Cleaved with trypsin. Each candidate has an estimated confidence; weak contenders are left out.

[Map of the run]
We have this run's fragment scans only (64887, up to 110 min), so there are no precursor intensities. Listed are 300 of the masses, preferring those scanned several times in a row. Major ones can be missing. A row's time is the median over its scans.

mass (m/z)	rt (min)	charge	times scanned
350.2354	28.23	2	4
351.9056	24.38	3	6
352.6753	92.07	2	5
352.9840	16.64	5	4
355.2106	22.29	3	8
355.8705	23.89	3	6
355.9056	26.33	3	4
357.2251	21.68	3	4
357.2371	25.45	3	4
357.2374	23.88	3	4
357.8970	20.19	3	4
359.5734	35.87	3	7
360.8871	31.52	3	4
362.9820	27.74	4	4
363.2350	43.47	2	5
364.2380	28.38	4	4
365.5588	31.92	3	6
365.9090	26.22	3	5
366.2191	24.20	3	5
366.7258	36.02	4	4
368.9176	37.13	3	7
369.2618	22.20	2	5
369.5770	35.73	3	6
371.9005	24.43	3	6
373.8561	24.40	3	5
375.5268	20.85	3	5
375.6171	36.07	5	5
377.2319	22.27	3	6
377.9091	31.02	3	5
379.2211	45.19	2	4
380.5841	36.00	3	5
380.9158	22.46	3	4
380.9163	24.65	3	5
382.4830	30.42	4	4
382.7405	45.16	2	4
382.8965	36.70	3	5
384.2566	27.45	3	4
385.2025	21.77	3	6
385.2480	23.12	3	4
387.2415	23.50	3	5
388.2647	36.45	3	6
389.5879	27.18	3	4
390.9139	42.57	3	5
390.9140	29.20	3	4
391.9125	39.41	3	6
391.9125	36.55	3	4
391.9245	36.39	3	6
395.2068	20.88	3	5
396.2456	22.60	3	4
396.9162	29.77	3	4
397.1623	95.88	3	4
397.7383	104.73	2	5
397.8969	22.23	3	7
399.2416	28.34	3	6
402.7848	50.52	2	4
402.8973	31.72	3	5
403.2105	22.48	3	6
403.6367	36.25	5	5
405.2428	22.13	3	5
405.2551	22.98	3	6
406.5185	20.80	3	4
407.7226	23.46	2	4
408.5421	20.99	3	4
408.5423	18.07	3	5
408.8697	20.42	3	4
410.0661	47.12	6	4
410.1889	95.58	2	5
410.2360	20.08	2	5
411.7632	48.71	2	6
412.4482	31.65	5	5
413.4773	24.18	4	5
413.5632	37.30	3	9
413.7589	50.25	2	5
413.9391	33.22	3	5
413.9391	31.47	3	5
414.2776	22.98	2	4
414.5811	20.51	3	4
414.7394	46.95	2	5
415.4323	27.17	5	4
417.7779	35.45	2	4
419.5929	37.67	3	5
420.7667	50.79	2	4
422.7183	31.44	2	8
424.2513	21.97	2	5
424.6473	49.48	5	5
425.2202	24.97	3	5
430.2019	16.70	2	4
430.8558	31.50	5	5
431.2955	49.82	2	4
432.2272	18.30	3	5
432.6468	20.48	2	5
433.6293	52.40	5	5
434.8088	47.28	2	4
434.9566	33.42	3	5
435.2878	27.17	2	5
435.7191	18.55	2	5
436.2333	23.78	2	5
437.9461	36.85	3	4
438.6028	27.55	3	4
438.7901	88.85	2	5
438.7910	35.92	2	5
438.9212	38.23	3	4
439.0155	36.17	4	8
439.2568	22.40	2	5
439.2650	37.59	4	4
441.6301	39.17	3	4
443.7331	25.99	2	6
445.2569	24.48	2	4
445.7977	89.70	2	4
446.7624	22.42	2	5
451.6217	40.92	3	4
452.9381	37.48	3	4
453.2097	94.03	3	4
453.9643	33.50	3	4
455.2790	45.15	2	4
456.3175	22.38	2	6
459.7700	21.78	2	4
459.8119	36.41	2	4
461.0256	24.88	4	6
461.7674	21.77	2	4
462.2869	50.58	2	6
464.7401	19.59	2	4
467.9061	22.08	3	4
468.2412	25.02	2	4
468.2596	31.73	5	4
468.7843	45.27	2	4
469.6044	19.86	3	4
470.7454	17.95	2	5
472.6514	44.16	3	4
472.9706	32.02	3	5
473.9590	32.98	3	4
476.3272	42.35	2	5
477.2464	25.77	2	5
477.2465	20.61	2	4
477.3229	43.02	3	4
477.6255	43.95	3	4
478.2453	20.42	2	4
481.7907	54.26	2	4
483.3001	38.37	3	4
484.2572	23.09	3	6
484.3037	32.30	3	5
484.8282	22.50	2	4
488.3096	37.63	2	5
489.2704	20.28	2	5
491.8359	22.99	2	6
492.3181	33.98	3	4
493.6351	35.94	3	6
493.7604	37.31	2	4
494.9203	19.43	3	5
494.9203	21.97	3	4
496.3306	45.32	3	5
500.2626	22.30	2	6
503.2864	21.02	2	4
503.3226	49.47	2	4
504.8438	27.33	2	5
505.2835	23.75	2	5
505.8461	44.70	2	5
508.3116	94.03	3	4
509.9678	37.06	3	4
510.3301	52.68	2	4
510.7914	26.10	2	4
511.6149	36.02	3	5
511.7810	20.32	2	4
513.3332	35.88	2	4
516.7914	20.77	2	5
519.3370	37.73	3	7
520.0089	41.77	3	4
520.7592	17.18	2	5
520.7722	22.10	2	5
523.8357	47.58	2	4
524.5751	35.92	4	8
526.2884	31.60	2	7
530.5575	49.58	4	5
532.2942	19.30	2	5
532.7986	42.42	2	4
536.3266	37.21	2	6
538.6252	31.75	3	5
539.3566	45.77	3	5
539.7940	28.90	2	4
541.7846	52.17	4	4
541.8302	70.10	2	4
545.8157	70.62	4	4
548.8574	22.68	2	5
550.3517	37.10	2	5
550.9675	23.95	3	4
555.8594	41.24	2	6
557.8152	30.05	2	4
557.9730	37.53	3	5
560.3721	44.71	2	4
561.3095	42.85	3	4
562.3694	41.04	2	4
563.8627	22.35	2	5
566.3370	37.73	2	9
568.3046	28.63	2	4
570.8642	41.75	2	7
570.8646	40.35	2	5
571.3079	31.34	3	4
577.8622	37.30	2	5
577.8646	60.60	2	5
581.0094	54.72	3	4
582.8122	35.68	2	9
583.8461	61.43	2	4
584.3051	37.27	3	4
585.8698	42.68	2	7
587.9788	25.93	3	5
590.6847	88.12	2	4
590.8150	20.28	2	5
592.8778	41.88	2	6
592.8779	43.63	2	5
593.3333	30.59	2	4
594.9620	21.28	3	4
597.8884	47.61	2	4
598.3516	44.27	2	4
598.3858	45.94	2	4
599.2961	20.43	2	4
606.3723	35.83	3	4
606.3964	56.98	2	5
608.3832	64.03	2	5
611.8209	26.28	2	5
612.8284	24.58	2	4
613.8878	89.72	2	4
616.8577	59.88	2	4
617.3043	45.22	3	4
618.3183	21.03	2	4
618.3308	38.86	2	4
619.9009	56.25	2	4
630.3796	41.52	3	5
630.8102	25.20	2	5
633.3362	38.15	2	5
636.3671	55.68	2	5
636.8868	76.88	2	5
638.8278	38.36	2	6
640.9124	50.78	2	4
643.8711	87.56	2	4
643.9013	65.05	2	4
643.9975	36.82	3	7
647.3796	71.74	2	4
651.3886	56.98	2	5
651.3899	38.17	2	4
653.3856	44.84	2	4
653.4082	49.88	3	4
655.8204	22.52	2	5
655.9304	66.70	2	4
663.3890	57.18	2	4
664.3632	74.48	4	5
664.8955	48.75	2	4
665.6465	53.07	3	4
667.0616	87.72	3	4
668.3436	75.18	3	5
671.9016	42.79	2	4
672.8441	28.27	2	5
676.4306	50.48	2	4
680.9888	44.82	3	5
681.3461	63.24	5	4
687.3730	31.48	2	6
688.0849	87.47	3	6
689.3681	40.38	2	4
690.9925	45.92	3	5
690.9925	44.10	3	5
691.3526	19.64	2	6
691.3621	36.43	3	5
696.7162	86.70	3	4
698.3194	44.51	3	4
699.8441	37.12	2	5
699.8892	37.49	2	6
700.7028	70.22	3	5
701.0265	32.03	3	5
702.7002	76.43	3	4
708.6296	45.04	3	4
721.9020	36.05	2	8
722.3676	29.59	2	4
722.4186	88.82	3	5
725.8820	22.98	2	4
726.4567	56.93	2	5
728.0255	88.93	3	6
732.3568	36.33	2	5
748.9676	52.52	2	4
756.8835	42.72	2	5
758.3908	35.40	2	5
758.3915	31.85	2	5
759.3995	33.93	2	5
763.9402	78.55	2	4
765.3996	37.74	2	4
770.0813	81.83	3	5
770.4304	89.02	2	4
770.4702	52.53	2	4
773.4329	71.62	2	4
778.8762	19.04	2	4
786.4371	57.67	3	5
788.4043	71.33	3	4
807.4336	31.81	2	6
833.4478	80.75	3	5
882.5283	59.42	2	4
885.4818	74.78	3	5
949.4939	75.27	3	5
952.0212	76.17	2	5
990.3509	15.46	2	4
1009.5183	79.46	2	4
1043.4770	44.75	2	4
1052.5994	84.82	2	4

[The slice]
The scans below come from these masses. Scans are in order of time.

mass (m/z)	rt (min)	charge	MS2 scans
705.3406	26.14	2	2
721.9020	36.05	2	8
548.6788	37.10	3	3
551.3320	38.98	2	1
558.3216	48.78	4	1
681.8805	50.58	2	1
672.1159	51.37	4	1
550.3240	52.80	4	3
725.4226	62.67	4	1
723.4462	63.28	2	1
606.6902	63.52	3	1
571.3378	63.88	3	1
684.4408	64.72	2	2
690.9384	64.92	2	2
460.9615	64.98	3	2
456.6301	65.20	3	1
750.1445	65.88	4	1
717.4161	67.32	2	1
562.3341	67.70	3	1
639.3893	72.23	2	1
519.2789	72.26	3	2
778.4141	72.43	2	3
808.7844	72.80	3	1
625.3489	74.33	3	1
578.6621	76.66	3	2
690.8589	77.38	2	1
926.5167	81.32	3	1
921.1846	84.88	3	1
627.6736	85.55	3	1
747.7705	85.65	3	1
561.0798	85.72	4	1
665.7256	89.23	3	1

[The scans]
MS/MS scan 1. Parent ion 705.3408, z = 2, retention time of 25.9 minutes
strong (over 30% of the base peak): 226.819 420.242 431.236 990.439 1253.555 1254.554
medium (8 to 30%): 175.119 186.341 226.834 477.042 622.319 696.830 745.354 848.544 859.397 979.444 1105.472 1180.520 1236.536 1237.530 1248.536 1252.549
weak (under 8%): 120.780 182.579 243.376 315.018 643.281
Call: [TMTpro]-N[Deamidated]MAQNDQQR
Assignment confidence: 99%
Ions assigned: 990.44: y8, 420.24: b1, 431.24: y3, 979.44: b6, 696.83: p-17^2+, 175.12: y1, 859.40: y7, 622.32: b3, 643.28: y5-17

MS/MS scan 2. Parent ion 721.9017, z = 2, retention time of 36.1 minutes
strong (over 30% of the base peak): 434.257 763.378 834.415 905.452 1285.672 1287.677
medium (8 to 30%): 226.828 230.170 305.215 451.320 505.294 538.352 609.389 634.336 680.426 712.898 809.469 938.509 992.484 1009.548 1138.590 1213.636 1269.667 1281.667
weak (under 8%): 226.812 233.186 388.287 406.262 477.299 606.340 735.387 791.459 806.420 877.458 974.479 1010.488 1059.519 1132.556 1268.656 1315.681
Call: [TMTpro]-EAEEAASK[TMTpro]
Assignment confidence: 99%
Ions assigned: 905.45: b6, 434.26: b1, 834.42: b5, 763.38: b4, 538.35: y2, 609.39: y3, 680.43: y4, 1009.55: y7, 451.32: y1, 634.34: b3, 809.47: y5, 992.48: b7, 505.29: b2, 712.90: p-18^2+, 305.22: intact tag, 938.51: y6, 735.39: a4, 406.26: a1, 806.42: a5, 877.46: a6, 606.34: a3, 791.46: y5-18, 974.48: b7-18, 477.30: a2

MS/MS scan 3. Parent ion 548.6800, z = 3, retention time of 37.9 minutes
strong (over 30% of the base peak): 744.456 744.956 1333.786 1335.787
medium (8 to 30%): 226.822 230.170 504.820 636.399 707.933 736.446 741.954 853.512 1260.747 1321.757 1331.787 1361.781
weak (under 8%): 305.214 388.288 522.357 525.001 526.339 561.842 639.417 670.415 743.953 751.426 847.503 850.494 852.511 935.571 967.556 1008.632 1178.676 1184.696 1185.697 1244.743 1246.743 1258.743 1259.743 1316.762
Call: [TMTpro]-GK[TMTpro]VDNK[TMTpro]A
Assignment confidence: 90%
Ions assigned: 504.82: b4^2+, 636.40: y3, 751.43: y4, 305.21: intact tag, 522.36: y2, 850.49: y5, 1008.63: b4, 561.84: b5^2+

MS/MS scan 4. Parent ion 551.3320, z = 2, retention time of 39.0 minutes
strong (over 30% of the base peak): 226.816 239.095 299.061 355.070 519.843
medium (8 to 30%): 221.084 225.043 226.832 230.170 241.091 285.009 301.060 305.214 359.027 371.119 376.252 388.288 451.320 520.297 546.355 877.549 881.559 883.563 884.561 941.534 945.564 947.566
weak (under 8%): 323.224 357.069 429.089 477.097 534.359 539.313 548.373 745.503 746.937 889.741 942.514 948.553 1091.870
Call: no reliable match

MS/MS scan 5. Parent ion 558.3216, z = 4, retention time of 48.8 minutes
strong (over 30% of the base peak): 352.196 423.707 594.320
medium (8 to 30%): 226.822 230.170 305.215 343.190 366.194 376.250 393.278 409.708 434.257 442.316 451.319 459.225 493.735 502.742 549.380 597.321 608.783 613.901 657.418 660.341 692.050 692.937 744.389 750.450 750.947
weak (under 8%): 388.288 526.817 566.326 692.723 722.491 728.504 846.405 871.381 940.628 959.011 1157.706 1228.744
Call: [TMTpro]-AW[Dioxidation]HDASETIK[TMTpro]K[TMTpro]
Assignment confidence: 90%
Ions assigned: 423.71: b4^2+, 594.32: b2, 451.32: y1, 657.42: y6^2+, 459.23: b5^2+, 549.38: y4^2+, 376.25: b1, 366.19: b3^2+, 692.94: y7^2+, 493.74: b6-18^2+, 502.74: b6^2+, 442.32: y2^2+, 750.95: y8^2+ isotope, 608.78: b8-18^2+, 613.90: y5^2+, 750.45: y8^2+, 305.22: intact tag, 566.33: a2, 846.41: b4

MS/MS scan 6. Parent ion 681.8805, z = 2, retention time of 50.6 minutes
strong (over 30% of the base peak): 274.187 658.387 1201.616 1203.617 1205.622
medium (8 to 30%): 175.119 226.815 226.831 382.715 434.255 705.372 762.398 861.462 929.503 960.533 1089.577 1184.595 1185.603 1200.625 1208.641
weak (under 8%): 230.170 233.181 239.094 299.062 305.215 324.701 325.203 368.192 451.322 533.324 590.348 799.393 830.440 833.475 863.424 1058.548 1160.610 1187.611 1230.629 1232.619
Call: [TMTpro]-EVGDGVVEVR
Assignment confidence: 99%
Ions assigned: 658.39: y6, 274.19: y2, 705.37: b4, 929.50: y9, 175.12: y1, 861.46: b6, 1089.58: b8, 434.26: b1, 762.40: b5, 960.53: b7, 533.32: b2, 830.44: y8, 305.22: intact tag, 590.35: b3

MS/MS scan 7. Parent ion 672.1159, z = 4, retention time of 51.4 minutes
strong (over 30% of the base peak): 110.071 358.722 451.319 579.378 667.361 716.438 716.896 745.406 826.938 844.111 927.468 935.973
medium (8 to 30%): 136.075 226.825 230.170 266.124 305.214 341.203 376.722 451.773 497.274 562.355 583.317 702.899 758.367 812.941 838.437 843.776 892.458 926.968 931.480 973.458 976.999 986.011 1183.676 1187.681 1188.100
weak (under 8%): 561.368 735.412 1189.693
Call: [TMTpro]-YAGRPASASPAVGYMSVHQK[TMTpro]
Assignment confidence: 99%
Ions assigned: 745.41: b13^2+, 579.38: y2, 451.32: y1, 667.36: b11^2+, 358.72: y3^2+, 826.94: b14^2+, 716.44: y3, 716.90: b12^2+, 110.07: imm. H, 927.47: b16-17^2+, 935.97: b16^2+, 926.97: b16-18^2+, 892.46: b15^2+, 136.08: imm. Y, 562.36: y2-17, 583.32: b9^2+, 376.72: b4^2+, 977.00: b17-17^2+, 305.21: intact tag, 266.12: int(HQ), 451.77: y5^2+, 561.37: y2-18, 735.41: b4-17

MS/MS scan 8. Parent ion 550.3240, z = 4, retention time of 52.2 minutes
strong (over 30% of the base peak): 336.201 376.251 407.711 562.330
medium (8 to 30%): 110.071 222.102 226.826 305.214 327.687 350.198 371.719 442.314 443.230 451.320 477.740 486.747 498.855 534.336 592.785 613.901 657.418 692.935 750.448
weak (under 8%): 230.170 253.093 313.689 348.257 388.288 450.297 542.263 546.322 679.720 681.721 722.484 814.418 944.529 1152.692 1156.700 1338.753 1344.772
Relative to scan 5, this peptide measures about 31.99 Da lighter. Shared peaks include scan 5's b1, y1, y2^2+, y5^2+, y6^2+, y7^2+ and y8^2+. Moved by the same mass, divided by the ion's charge: that scan's b2 to 562.33, b3^2+ to 350.20, b4 to 814.42, b4^2+ to 407.71, b5^2+ to 443.23.
Call: [TMTpro]-AWHDASETIK[TMTpro]K[TMTpro]
Assignment confidence: 99%
Ions assigned: 407.71: b4^2+, 376.25: b1, 562.33: b2, 692.94: y7^2+, 657.42: y6^2+, 350.20: b3^2+, 750.45: y8^2+, 110.07: imm. H, 451.32: y1, 443.23: b5^2+, 613.90: y5^2+, 592.79: b8-18^2+, 442.31: y2^2+, 477.74: b6-18^2+, 534.34: a2, 498.86: y3^2+, 486.75: b6^2+, 305.21: intact tag, 542.26: b7-18^2+, 253.09: int(HD), 546.32: y9^3+, 814.42: b4, 348.26: a1

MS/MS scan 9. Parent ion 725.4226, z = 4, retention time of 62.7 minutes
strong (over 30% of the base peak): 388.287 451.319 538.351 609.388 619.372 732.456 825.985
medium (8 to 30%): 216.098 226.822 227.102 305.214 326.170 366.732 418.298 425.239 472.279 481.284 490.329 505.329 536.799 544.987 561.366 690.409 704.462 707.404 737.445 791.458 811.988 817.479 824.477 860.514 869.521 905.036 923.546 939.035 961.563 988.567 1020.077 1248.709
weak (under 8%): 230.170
Call: [TMTpro]-LSNLQTEAGK[TMTpro]PEVVSQASK[TMTpro]
Assignment confidence: 99%
Ions assigned: 619.37: b3, 538.35: y2, 825.99: b10^2+, 609.39: y3, 732.46: b4, 451.32: y1, 824.48: y5, 860.51: b5, 326.17: int(PEV), 418.30: b1, 305.21: intact tag, 561.37: int(AGK[TMTpro]), 1248.71: y9, 490.33: int(GK[TMTpro]), 227.10: int(PE), 869.52: y11^2+, 905.04: y12^2+, 923.55: y6, 505.33: b2, 737.45: y4, 817.48: b10-17^2+, 690.41: int(EAGK[TMTpro]), 425.24: int(PEVV), 988.57: b13^2+, 216.10: int(SQ), 1020.08: y14^2+, 961.56: b6, 704.46: a4, 939.04: b12^2+

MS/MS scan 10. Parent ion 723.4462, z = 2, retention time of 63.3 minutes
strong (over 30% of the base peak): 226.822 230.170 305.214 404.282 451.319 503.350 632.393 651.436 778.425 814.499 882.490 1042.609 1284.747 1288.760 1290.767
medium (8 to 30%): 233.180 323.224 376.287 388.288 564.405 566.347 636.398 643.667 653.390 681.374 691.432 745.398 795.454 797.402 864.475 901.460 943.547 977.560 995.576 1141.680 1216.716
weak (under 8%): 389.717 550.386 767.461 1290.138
Call: [TMTpro]-VVEYSIK[TMTpro]
Assignment confidence: 99%
Ions assigned: 451.32: y1, 404.28: b1, 632.39: b3, 1042.61: y6, 305.21: intact tag, 651.44: y3, 814.50: y4, 882.49: b5, 503.35: b2, 376.29: a1, 795.45: b4, 564.41: y2, 995.58: b6, 943.55: y5, 864.48: b5-18, 977.56: b6-18, 767.46: a4

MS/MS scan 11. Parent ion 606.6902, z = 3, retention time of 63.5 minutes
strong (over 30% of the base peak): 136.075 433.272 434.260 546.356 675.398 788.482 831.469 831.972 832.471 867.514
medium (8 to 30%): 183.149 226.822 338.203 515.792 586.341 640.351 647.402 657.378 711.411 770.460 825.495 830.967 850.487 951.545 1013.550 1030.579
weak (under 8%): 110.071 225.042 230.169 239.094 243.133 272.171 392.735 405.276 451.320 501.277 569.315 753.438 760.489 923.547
Call: [TMTpro]-QIEIYPIAGTRPR
Assignment confidence: 99%
Ions assigned: 675.40: b3, 788.48: b4, 867.51: y8, 434.26: y8^2+, 433.27: b1, 136.08: imm. Y, 546.36: b2, 850.49: y8-17, 657.38: y6, 640.35: y6-17, 951.55: b5, 586.34: y5, 647.40: a3, 515.79: y9^2+, 770.46: y7, 1013.55: y9-17, 1030.58: y9, 753.44: y7-17, 272.17: y2, 569.32: y5-17, 760.49: a4, 923.55: a5, 405.28: a1, 243.13: int(IE)

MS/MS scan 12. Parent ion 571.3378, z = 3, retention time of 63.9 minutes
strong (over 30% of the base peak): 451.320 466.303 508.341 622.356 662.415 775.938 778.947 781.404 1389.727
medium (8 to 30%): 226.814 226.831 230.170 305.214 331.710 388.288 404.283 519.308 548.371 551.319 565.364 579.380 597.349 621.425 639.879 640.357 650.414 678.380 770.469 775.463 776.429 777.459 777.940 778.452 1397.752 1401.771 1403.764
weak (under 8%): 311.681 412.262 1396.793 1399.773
Call: [TMTpro]-VDFDLRPGGK[TMTpro]
Assignment confidence: 99%
Ions assigned: 466.30: y6^2+, 781.40: b4, 662.42: y4, 451.32: y1, 508.34: y2, 305.21: intact tag, 331.71: y4^2+, 519.31: b2, 597.35: y8^2+, 565.36: y3, 404.28: b1

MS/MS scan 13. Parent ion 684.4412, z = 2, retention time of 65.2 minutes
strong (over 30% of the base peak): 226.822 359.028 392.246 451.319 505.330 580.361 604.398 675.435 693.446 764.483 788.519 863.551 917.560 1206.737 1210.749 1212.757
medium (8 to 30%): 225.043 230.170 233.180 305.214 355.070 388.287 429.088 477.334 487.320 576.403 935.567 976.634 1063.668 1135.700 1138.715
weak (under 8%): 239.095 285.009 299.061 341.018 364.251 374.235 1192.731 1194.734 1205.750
Call: [TMTpro]-SIVALEK[TMTpro]
Assignment confidence: 99%
Ions assigned: 675.44: b4, 604.40: b3, 764.48: y4, 392.25: b1, 451.32: y1, 505.33: b2, 580.36: y2, 788.52: b5, 693.45: y3, 863.55: y5, 917.56: b6, 305.21: intact tag, 976.63: y6, 477.33: a2, 576.40: a3, 487.32: b2-18, 364.25: a1, 374.24: y4-17^2+

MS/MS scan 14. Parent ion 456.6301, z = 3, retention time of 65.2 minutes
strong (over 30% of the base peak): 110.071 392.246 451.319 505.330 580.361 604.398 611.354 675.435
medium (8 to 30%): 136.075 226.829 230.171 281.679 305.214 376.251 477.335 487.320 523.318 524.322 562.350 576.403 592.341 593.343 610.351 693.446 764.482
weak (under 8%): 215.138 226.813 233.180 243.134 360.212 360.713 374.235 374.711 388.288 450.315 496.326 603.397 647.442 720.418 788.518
The same neutral mass as scan 13, in a different charge state and at about the same time. Recurring here: scan 13's b2, b3, b4, b5, y1, y2, y3 and y4.
Call: [TMTpro]-SIVALEK[TMTpro]
Assignment confidence: 99%
Ions assigned: 604.40: b3, 505.33: b2, 675.44: b4, 580.36: y2, 451.32: y1, 392.25: b1, 562.35: y2-18, 693.45: y3, 477.34: a2, 487.32: b2-18, 305.21: intact tag, 281.68: y2-18^2+, 764.48: y4, 576.40: a3, 647.44: a4, 215.14: int(LE-28), 788.52: b5, 374.24: y4-17^2+, 243.13: int(LE)

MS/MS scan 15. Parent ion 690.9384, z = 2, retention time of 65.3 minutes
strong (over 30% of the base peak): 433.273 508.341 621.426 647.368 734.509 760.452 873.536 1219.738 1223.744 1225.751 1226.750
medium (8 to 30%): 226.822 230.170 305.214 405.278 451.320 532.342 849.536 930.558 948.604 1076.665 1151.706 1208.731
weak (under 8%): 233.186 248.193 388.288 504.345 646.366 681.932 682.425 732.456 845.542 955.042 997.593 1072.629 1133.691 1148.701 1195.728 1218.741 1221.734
Call: [TMTpro]-QVDILGK[TMTpro]
Assignment confidence: 95%
Ions assigned: 647.37: b3, 508.34: y2, 760.45: b4, 433.27: b1, 873.54: b5, 621.43: y3, 734.51: y4, 849.54: y5, 948.60: y6, 532.34: b2, 451.32: y1, 305.21: intact tag, 930.56: b6, 405.28: a1, 732.46: a4, 682.43: p-17^2+, 504.35: a2, 681.93: p-18^2+, 845.54: a5

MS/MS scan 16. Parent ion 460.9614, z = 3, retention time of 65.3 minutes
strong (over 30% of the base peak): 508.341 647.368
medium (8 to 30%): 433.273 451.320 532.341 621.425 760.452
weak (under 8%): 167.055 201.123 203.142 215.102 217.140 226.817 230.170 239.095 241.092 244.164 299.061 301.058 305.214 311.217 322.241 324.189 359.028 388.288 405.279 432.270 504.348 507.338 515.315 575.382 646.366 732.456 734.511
Same neutral mass as scan 15, at another charge and at about the same time. The peaks in common include that scan's b1, b2, b3, b4, y1, y2, y3 and y4.
Call: [TMTpro]-QVDILGK[TMTpro]
Assignment confidence: 95%
Ions assigned: 647.37: b3, 508.34: y2, 433.27: b1, 760.45: b4, 621.43: y3, 451.32: y1, 532.34: b2, 732.46: a4, 305.21: intact tag, 215.10: int(VD), 515.32: b2-17, 405.28: a1, 504.35: a2, 311.22: y3^2+, 734.51: y4

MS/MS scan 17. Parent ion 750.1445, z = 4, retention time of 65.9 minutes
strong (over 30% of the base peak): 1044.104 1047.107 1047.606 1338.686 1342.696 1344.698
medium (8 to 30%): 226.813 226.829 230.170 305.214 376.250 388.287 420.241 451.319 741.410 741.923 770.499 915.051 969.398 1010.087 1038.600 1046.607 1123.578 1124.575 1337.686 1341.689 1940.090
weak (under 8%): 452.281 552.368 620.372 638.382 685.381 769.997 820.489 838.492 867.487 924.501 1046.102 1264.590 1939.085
Call: [TMTpro]-FVSLSYGDQK[TMTpro]PVVPNDSDEHR
Assignment confidence: 90%
Ions assigned: 969.40: y8, 305.21: intact tag, 638.38: b3, 838.49: b5, 867.49: b10^2+, 1264.59: y11, 820.49: b5-18, 620.37: b3-18, 452.28: b1

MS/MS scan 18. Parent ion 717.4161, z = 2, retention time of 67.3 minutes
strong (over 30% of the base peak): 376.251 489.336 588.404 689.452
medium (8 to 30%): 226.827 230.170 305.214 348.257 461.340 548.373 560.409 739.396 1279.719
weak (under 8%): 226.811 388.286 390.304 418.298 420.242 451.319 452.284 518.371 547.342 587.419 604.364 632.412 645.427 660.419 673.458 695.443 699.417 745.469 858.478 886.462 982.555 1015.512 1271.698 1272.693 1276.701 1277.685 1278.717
Call: [TMTpro]-FTGEFPK[TMTpro]
Assignment confidence: 90%
Ions assigned: 548.37: y2, 305.21: intact tag, 739.40: b4, 886.46: b5, 451.32: y1, 695.44: y3, 452.28: b1, 982.56: y6

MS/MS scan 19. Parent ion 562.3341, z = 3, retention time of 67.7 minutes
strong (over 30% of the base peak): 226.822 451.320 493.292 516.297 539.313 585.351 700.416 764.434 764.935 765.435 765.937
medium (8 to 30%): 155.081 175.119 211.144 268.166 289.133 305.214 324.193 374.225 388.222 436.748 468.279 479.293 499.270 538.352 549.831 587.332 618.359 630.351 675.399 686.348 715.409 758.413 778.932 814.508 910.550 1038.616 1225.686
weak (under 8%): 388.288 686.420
Call: [TMTpro]-RGEQPLLAPLMR
Assignment confidence: 99%
Ions assigned: 585.35: b8^2+, 700.42: y6, 493.29: b6^2+, 516.30: y4, 175.12: y1, 549.83: b7^2+, 910.55: y8, 587.33: y5, 758.41: b4-17, 499.27: y4-17, 324.19: b3^2+, 436.75: b5^2+, 388.22: b4^2+, 289.13: y2-17, 305.21: intact tag, 1038.62: y9, 630.35: b3-17

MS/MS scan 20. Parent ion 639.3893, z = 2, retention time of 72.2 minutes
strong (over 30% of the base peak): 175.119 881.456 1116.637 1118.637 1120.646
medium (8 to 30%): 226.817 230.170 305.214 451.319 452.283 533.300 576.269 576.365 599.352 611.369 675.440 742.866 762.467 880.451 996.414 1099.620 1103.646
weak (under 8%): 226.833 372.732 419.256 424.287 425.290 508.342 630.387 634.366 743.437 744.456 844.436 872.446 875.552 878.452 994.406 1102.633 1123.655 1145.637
Call: [TMTpro]-GLTVSLLDR
Assignment confidence: 99%
Ions assigned: 175.12: y1, 762.47: b5, 576.37: b3, 305.21: intact tag, 675.44: b4, 744.46: b5-18, 630.39: p-18^2+, 875.55: b6

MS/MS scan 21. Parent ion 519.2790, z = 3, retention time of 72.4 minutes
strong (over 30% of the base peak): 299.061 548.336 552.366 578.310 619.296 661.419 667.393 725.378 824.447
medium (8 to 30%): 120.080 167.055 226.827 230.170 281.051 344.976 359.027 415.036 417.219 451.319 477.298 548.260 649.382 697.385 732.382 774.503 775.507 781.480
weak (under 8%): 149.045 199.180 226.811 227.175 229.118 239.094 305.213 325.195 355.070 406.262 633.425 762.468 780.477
Call: [TMTpro]-ASDFVLAMGQGR
Assignment confidence: 99%
Ions assigned: 725.38: b4, 578.31: b3, 619.30: y6, 824.45: b5, 732.38: y7, 548.26: y5, 417.22: y4, 120.08: imm. F, 697.39: a4, 305.21: intact tag
Likely also present: [TMTpro]-TAAILLDTK[TMTpro] (3+, m/z 518.66): 451.32: y1, 477.30: b2, 548.34: b3, 552.37: y2, 661.42: b4, 667.39: y3, 774.50: b5, 780.48: y4

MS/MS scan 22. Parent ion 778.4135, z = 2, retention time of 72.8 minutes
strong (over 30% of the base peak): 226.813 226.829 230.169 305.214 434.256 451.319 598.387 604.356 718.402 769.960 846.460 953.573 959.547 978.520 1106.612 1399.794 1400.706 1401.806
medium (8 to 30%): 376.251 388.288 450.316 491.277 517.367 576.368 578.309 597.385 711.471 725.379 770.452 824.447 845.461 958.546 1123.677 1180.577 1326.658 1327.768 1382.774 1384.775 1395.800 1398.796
The same neutral mass as scan 21, in a different charge state and at about the same time. Recurring here: that scan's b3, b4 and b5.
Call: [TMTpro]-ASDFVLAMGQGR
Assignment confidence: 90%
Ions assigned: 978.52: y9, 305.21: intact tag, 376.25: b1, 578.31: b3, 725.38: b4, 1180.58: y11, 824.45: b5
Likely also present: [TMTpro]-EGLNQIFK[TMTpro] (2+, m/z 778.97): 451.32: y1, 491.28: b2, 598.39: y2, 711.47: y3, 718.40: b4, 846.46: b5, 953.57: y5, 959.55: b6, 1106.61: b7, 1123.68: y7

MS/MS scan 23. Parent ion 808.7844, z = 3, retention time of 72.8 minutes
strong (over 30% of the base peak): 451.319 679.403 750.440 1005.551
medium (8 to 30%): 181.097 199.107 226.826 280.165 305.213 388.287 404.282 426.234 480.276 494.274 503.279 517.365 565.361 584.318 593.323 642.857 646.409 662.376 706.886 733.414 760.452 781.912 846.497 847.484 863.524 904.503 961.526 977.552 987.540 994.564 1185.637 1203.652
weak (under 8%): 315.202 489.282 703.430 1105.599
Call: [TMTpro]-VLEGGSGTPTVQMLANNK[TMTpro]
Assignment confidence: 99%
Ions assigned: 1005.55: b8, 750.44: y4, 679.40: y3, 451.32: y1, 426.23: int(PTVQ), 565.36: y2, 646.41: b3, 904.50: b7, 863.52: y5, 404.28: b1, 847.48: b6, 977.55: a8, 987.54: b8-18, 517.37: b2, 181.10: int(TP-18), 733.41: y4-17, 760.45: b5, 305.21: intact tag, 994.56: y6, 1203.65: b10, 199.11: int(TP), 662.38: y3-17, 1185.64: b10-18, 846.50: y5-17, 703.43: b4, 1105.60: y7-17

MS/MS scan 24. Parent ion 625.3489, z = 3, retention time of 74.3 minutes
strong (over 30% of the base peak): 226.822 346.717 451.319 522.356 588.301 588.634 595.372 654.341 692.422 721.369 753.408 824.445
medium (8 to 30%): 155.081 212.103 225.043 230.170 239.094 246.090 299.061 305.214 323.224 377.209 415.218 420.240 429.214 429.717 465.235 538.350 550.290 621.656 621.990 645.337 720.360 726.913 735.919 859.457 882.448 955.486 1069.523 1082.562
Call: [TMTpro]-DSFVAMNLPGSK[TMTpro]
Assignment confidence: 65%
Other candidates: [TMTpro]-DSFVAMNIPGSK[TMTpro] (confidence 35%)
Leucine and isoleucine cannot be told apart here.
Ions assigned, taking the likeliest candidate: 692.42: y4, 451.32: y1, 824.45: b5, 753.41: b4, 654.34: b3, 595.37: y3, 346.72: y4^2+, 155.08: int(PG), 538.35: y2, 1069.52: b7, 955.49: b6, 305.21: intact tag, 420.24: b1, 246.09: int(MN)

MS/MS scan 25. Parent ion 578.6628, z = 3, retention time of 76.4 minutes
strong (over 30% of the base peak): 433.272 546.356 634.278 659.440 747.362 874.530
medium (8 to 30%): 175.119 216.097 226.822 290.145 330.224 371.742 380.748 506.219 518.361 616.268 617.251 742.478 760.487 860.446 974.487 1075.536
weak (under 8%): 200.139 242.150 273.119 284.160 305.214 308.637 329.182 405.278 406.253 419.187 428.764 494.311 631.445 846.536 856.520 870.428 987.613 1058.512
Call: [TMTpro]-QILTNIIQSEDR
Assignment confidence: 99%
Ions assigned: 546.36: b2, 433.27: b1, 747.36: y6, 634.28: y5, 659.44: b3, 874.53: b5, 506.22: y4, 175.12: y1, 617.25: y5-17, 616.27: y5-18, 742.48: b4-18, 760.49: b4, 974.49: y8, 1075.54: y9, 290.15: y2, 860.45: y7, 216.10: int(TN), 518.36: a2, 856.52: b5-18, 987.61: b6, 405.28: a1, 308.64: y5-18^2+, 329.18: int(LTN), 273.12: y2-17, 419.19: y3, 1058.51: y9-17, 631.45: a3, 305.21: intact tag, 242.15: int(IQ), 846.54: a5

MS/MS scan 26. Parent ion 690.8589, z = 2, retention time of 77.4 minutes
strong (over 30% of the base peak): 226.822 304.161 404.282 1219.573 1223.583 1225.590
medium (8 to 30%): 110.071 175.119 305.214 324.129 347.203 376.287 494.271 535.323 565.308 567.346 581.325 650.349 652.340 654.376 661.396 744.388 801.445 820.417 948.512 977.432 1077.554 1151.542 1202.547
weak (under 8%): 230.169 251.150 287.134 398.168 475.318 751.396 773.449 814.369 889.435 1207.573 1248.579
Call: [TMTpro]-VYSFFEER
Assignment confidence: 99%
Ions assigned: 304.16: y2, 404.28: b1, 175.12: y1, 977.43: y7, 801.45: b4, 376.29: a1, 654.38: b3, 1077.55: b6, 305.21: intact tag, 948.51: b5, 567.35: b2, 287.13: y2-17, 773.45: a4, 814.37: y6, 398.17: int(YSF)

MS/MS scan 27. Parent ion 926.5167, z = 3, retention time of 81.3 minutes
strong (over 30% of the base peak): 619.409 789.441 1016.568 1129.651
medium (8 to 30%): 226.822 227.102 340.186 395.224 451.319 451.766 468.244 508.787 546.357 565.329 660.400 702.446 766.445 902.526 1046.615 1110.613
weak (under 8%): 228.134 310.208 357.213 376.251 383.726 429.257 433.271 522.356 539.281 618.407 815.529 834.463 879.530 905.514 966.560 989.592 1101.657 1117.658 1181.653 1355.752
Call: [TMTpro]-AGLNEINLPELQAGSSIM[Oxidation]PAK[TMTpro]
Assignment confidence: 99%
Ions assigned: 619.41: y3, 1129.65: b8, 1016.57: b7, 789.44: b5, 766.45: y4, 902.53: b6, 451.32: y1, 702.45: y4-64, 468.24: int(PELQ), 227.10: int(PE), 660.40: b4, 340.19: int(LPE), 546.36: b3, 1110.61: y8, 1046.62: y8-64, 539.28: int(PELQA), 522.36: y2, 1101.66: a8, 1355.75: b10, 376.25: b1, 879.53: y5, 1181.65: y9, 815.53: y5-64, 383.73: y4^2+, 310.21: y3^2+, 989.59: y7-64, 1117.66: y9-64, 966.56: y6, 228.13: int(LN), 433.27: b2

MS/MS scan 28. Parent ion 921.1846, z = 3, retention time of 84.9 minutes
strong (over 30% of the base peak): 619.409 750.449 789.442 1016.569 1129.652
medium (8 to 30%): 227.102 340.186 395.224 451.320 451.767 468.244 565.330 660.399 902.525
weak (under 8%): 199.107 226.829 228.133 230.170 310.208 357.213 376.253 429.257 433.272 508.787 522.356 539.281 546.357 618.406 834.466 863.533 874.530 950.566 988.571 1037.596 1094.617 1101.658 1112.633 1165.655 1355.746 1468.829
Relative to scan 27, this peptide measures about 16.00 Da lighter. The peaks in common include that scan's b6, b7, b8, b10, y1, y2, y3 and y3^2+. Shifted by that mass: that scan's y4 to 750.45, y5 to 863.53, y6 to 950.57, y8 to 1094.62, y9 to 1165.66.
Call: [TMTpro]-AGLNEINLPELQAGSSIMPAK[TMTpro]
Assignment confidence: 99%
Ions assigned: 619.41: y3, 1129.65: b8, 750.45: y4, 1016.57: b7, 789.44: b5, 902.53: b6, 468.24: int(PELQ), 451.32: y1, 227.10: int(PE), 340.19: int(LPE), 660.40: b4, 863.53: y5, 546.36: b3, 522.36: y2, 539.28: int(PELQA), 1094.62: y8, 950.57: y6, 1101.66: a8, 1355.75: b10, 310.21: y3^2+, 376.25: b1, 1165.66: y9, 1468.83: b11, 1112.63: b8-17, 1037.60: y7, 199.11: int(PE-28), 228.13: int(LN), 874.53: a6, 433.27: b2, 988.57: a7

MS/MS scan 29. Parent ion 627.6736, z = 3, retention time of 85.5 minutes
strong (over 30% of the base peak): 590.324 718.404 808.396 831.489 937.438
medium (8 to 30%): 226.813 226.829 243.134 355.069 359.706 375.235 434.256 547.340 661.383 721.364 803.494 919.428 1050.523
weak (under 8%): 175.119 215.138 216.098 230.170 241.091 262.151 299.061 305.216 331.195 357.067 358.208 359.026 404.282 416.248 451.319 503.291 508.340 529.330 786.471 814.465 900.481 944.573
Call: [TMTpro]-EINGLIESMSQISR
Assignment confidence: 99%
Ions assigned: 718.40: b4, 831.49: b5, 937.44: y8, 808.40: y7, 590.32: y5, 434.26: b1, 547.34: b2, 1050.52: y9, 803.49: a5, 721.36: y6, 919.43: y8-18, 661.38: b3, 375.24: y3, 243.13: int(IE), 814.47: b5-17, 175.12: y1, 503.29: y4, 262.15: y2, 305.22: intact tag, 529.33: b2-18, 216.10: int(SQ), 944.57: b6, 215.14: int(IE-28), 358.21: y3-17

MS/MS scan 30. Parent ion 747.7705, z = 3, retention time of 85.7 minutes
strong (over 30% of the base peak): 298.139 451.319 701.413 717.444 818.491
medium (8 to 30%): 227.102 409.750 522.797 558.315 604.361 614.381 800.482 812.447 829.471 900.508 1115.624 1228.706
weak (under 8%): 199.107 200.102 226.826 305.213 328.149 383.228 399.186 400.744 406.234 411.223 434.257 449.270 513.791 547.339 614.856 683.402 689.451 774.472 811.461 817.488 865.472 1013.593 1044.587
Call: [TMTpro]-ELGITPEALIAQSYK[TMTpro]
Assignment confidence: 99%
Ions assigned: 818.49: b5, 298.14: int(PEA), 717.44: b4, 701.41: y3, 451.32: y1, 614.38: y2, 227.10: int(PE), 900.51: y5, 1115.62: b8, 829.47: y4, 800.48: b5-18, 1228.71: b9, 604.36: b3, 812.45: y4-17, 411.22: int(PEAL), 1044.59: b7, 328.15: int(TPE), 434.26: b1, 199.11: int(TP), 399.19: int(TPEA), 547.34: b2, 1013.59: y6, 689.45: a4, 406.23: y4-18^2+, 811.46: y4-18, 305.21: intact tag, 683.40: y3-18, 200.10: int(AQ)

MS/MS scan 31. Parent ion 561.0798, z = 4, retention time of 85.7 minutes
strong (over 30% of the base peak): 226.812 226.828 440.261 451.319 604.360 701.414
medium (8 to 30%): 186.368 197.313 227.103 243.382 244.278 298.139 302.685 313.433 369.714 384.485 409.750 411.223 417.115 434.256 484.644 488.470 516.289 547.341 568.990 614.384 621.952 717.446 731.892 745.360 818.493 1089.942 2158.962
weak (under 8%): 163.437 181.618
The same neutral mass as scan 30, at another charge and at about the same time. Recurring here: that scan's b1, b2, b3, b4, b5, y1, y2 and y3.
Call: [TMTpro]-ELGITPEALIAQSYK[TMTpro]
Assignment confidence: 99%
Ions assigned: 451.32: y1, 604.36: b3, 701.41: y3, 717.45: b4, 818.49: b5, 298.14: int(PEA), 411.22: int(PEAL), 614.38: y2, 434.26: b1, 547.34: b2

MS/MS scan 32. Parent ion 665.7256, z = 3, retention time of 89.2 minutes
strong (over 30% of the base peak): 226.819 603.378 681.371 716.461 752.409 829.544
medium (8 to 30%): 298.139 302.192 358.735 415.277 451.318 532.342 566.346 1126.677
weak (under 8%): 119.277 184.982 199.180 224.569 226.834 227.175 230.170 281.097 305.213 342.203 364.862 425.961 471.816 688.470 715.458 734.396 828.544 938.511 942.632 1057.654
Call: [TMTpro]-NLALLLDSVAN[Deamidated]DK[TMTpro]
Assignment confidence: 99%
Ions assigned: 716.46: b4, 829.54: b5, 603.38: b3, 752.41: y4, 681.37: y3, 451.32: y1, 566.35: y2, 532.34: b2, 1126.68: b8-18, 342.20: int(LLD), 734.40: y4-18, 305.21: intact tag, 227.18: int(LL), 688.47: a4, 942.63: b6, 938.51: y6, 199.18: int(LL-28), 1057.65: b7

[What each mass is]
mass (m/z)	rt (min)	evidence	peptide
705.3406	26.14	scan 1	[TMTpro]-N[Deamidated]MAQNDQQR
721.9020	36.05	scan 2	[TMTpro]-EAEEAASK[TMTpro]
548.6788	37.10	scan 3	[TMTpro]-GK[TMTpro]VDNK[TMTpro]A
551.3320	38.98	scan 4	unassigned
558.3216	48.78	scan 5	[TMTpro]-AW[Dioxidation]HDASETIK[TMTpro]K[TMTpro]
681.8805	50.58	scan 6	[TMTpro]-EVGDGVVEVR
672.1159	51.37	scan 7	[TMTpro]-YAGRPASASPAVGYMSVHQK[TMTpro]
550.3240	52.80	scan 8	[TMTpro]-AWHDASETIK[TMTpro]K[TMTpro]
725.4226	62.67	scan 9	[TMTpro]-LSNLQTEAGK[TMTpro]PEVVSQASK[TMTpro]
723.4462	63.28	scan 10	[TMTpro]-VVEYSIK[TMTpro]
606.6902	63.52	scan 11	[TMTpro]-QIEIYPIAGTRPR
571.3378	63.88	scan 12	[TMTpro]-VDFDLRPGGK[TMTpro]
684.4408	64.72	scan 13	[TMTpro]-SIVALEK[TMTpro]
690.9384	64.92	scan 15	[TMTpro]-QVDILGK[TMTpro]
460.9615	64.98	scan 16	[TMTpro]-QVDILGK[TMTpro]
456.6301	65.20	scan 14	[TMTpro]-SIVALEK[TMTpro]
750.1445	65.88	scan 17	[TMTpro]-FVSLSYGDQK[TMTpro]PVVPNDSDEHR
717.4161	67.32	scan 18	[TMTpro]-FTGEFPK[TMTpro]
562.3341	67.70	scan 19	[TMTpro]-RGEQPLLAPLMR
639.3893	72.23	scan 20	[TMTpro]-GLTVSLLDR
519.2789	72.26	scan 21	[TMTpro]-ASDFVLAMGQGR
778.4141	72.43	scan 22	[TMTpro]-ASDFVLAMGQGR
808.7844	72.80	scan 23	[TMTpro]-VLEGGSGTPTVQMLANNK[TMTpro]
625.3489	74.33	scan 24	[TMTpro]-DSFVAMNLPGSK[TMTpro] (I or L uncertain)
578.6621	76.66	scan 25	[TMTpro]-QILTNIIQSEDR
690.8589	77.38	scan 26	[TMTpro]-VYSFFEER
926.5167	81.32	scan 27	[TMTpro]-AGLNEINLPELQAGSSIM[Oxidation]PAK[TMTpro]
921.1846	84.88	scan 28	[TMTpro]-AGLNEINLPELQAGSSIMPAK[TMTpro]
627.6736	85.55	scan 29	[TMTpro]-EINGLIESMSQISR
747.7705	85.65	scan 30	[TMTpro]-ELGITPEALIAQSYK[TMTpro]
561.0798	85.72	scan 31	[TMTpro]-ELGITPEALIAQSYK[TMTpro]
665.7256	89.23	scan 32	[TMTpro]-NLALLLDSVAN[Deamidated]DK[TMTpro]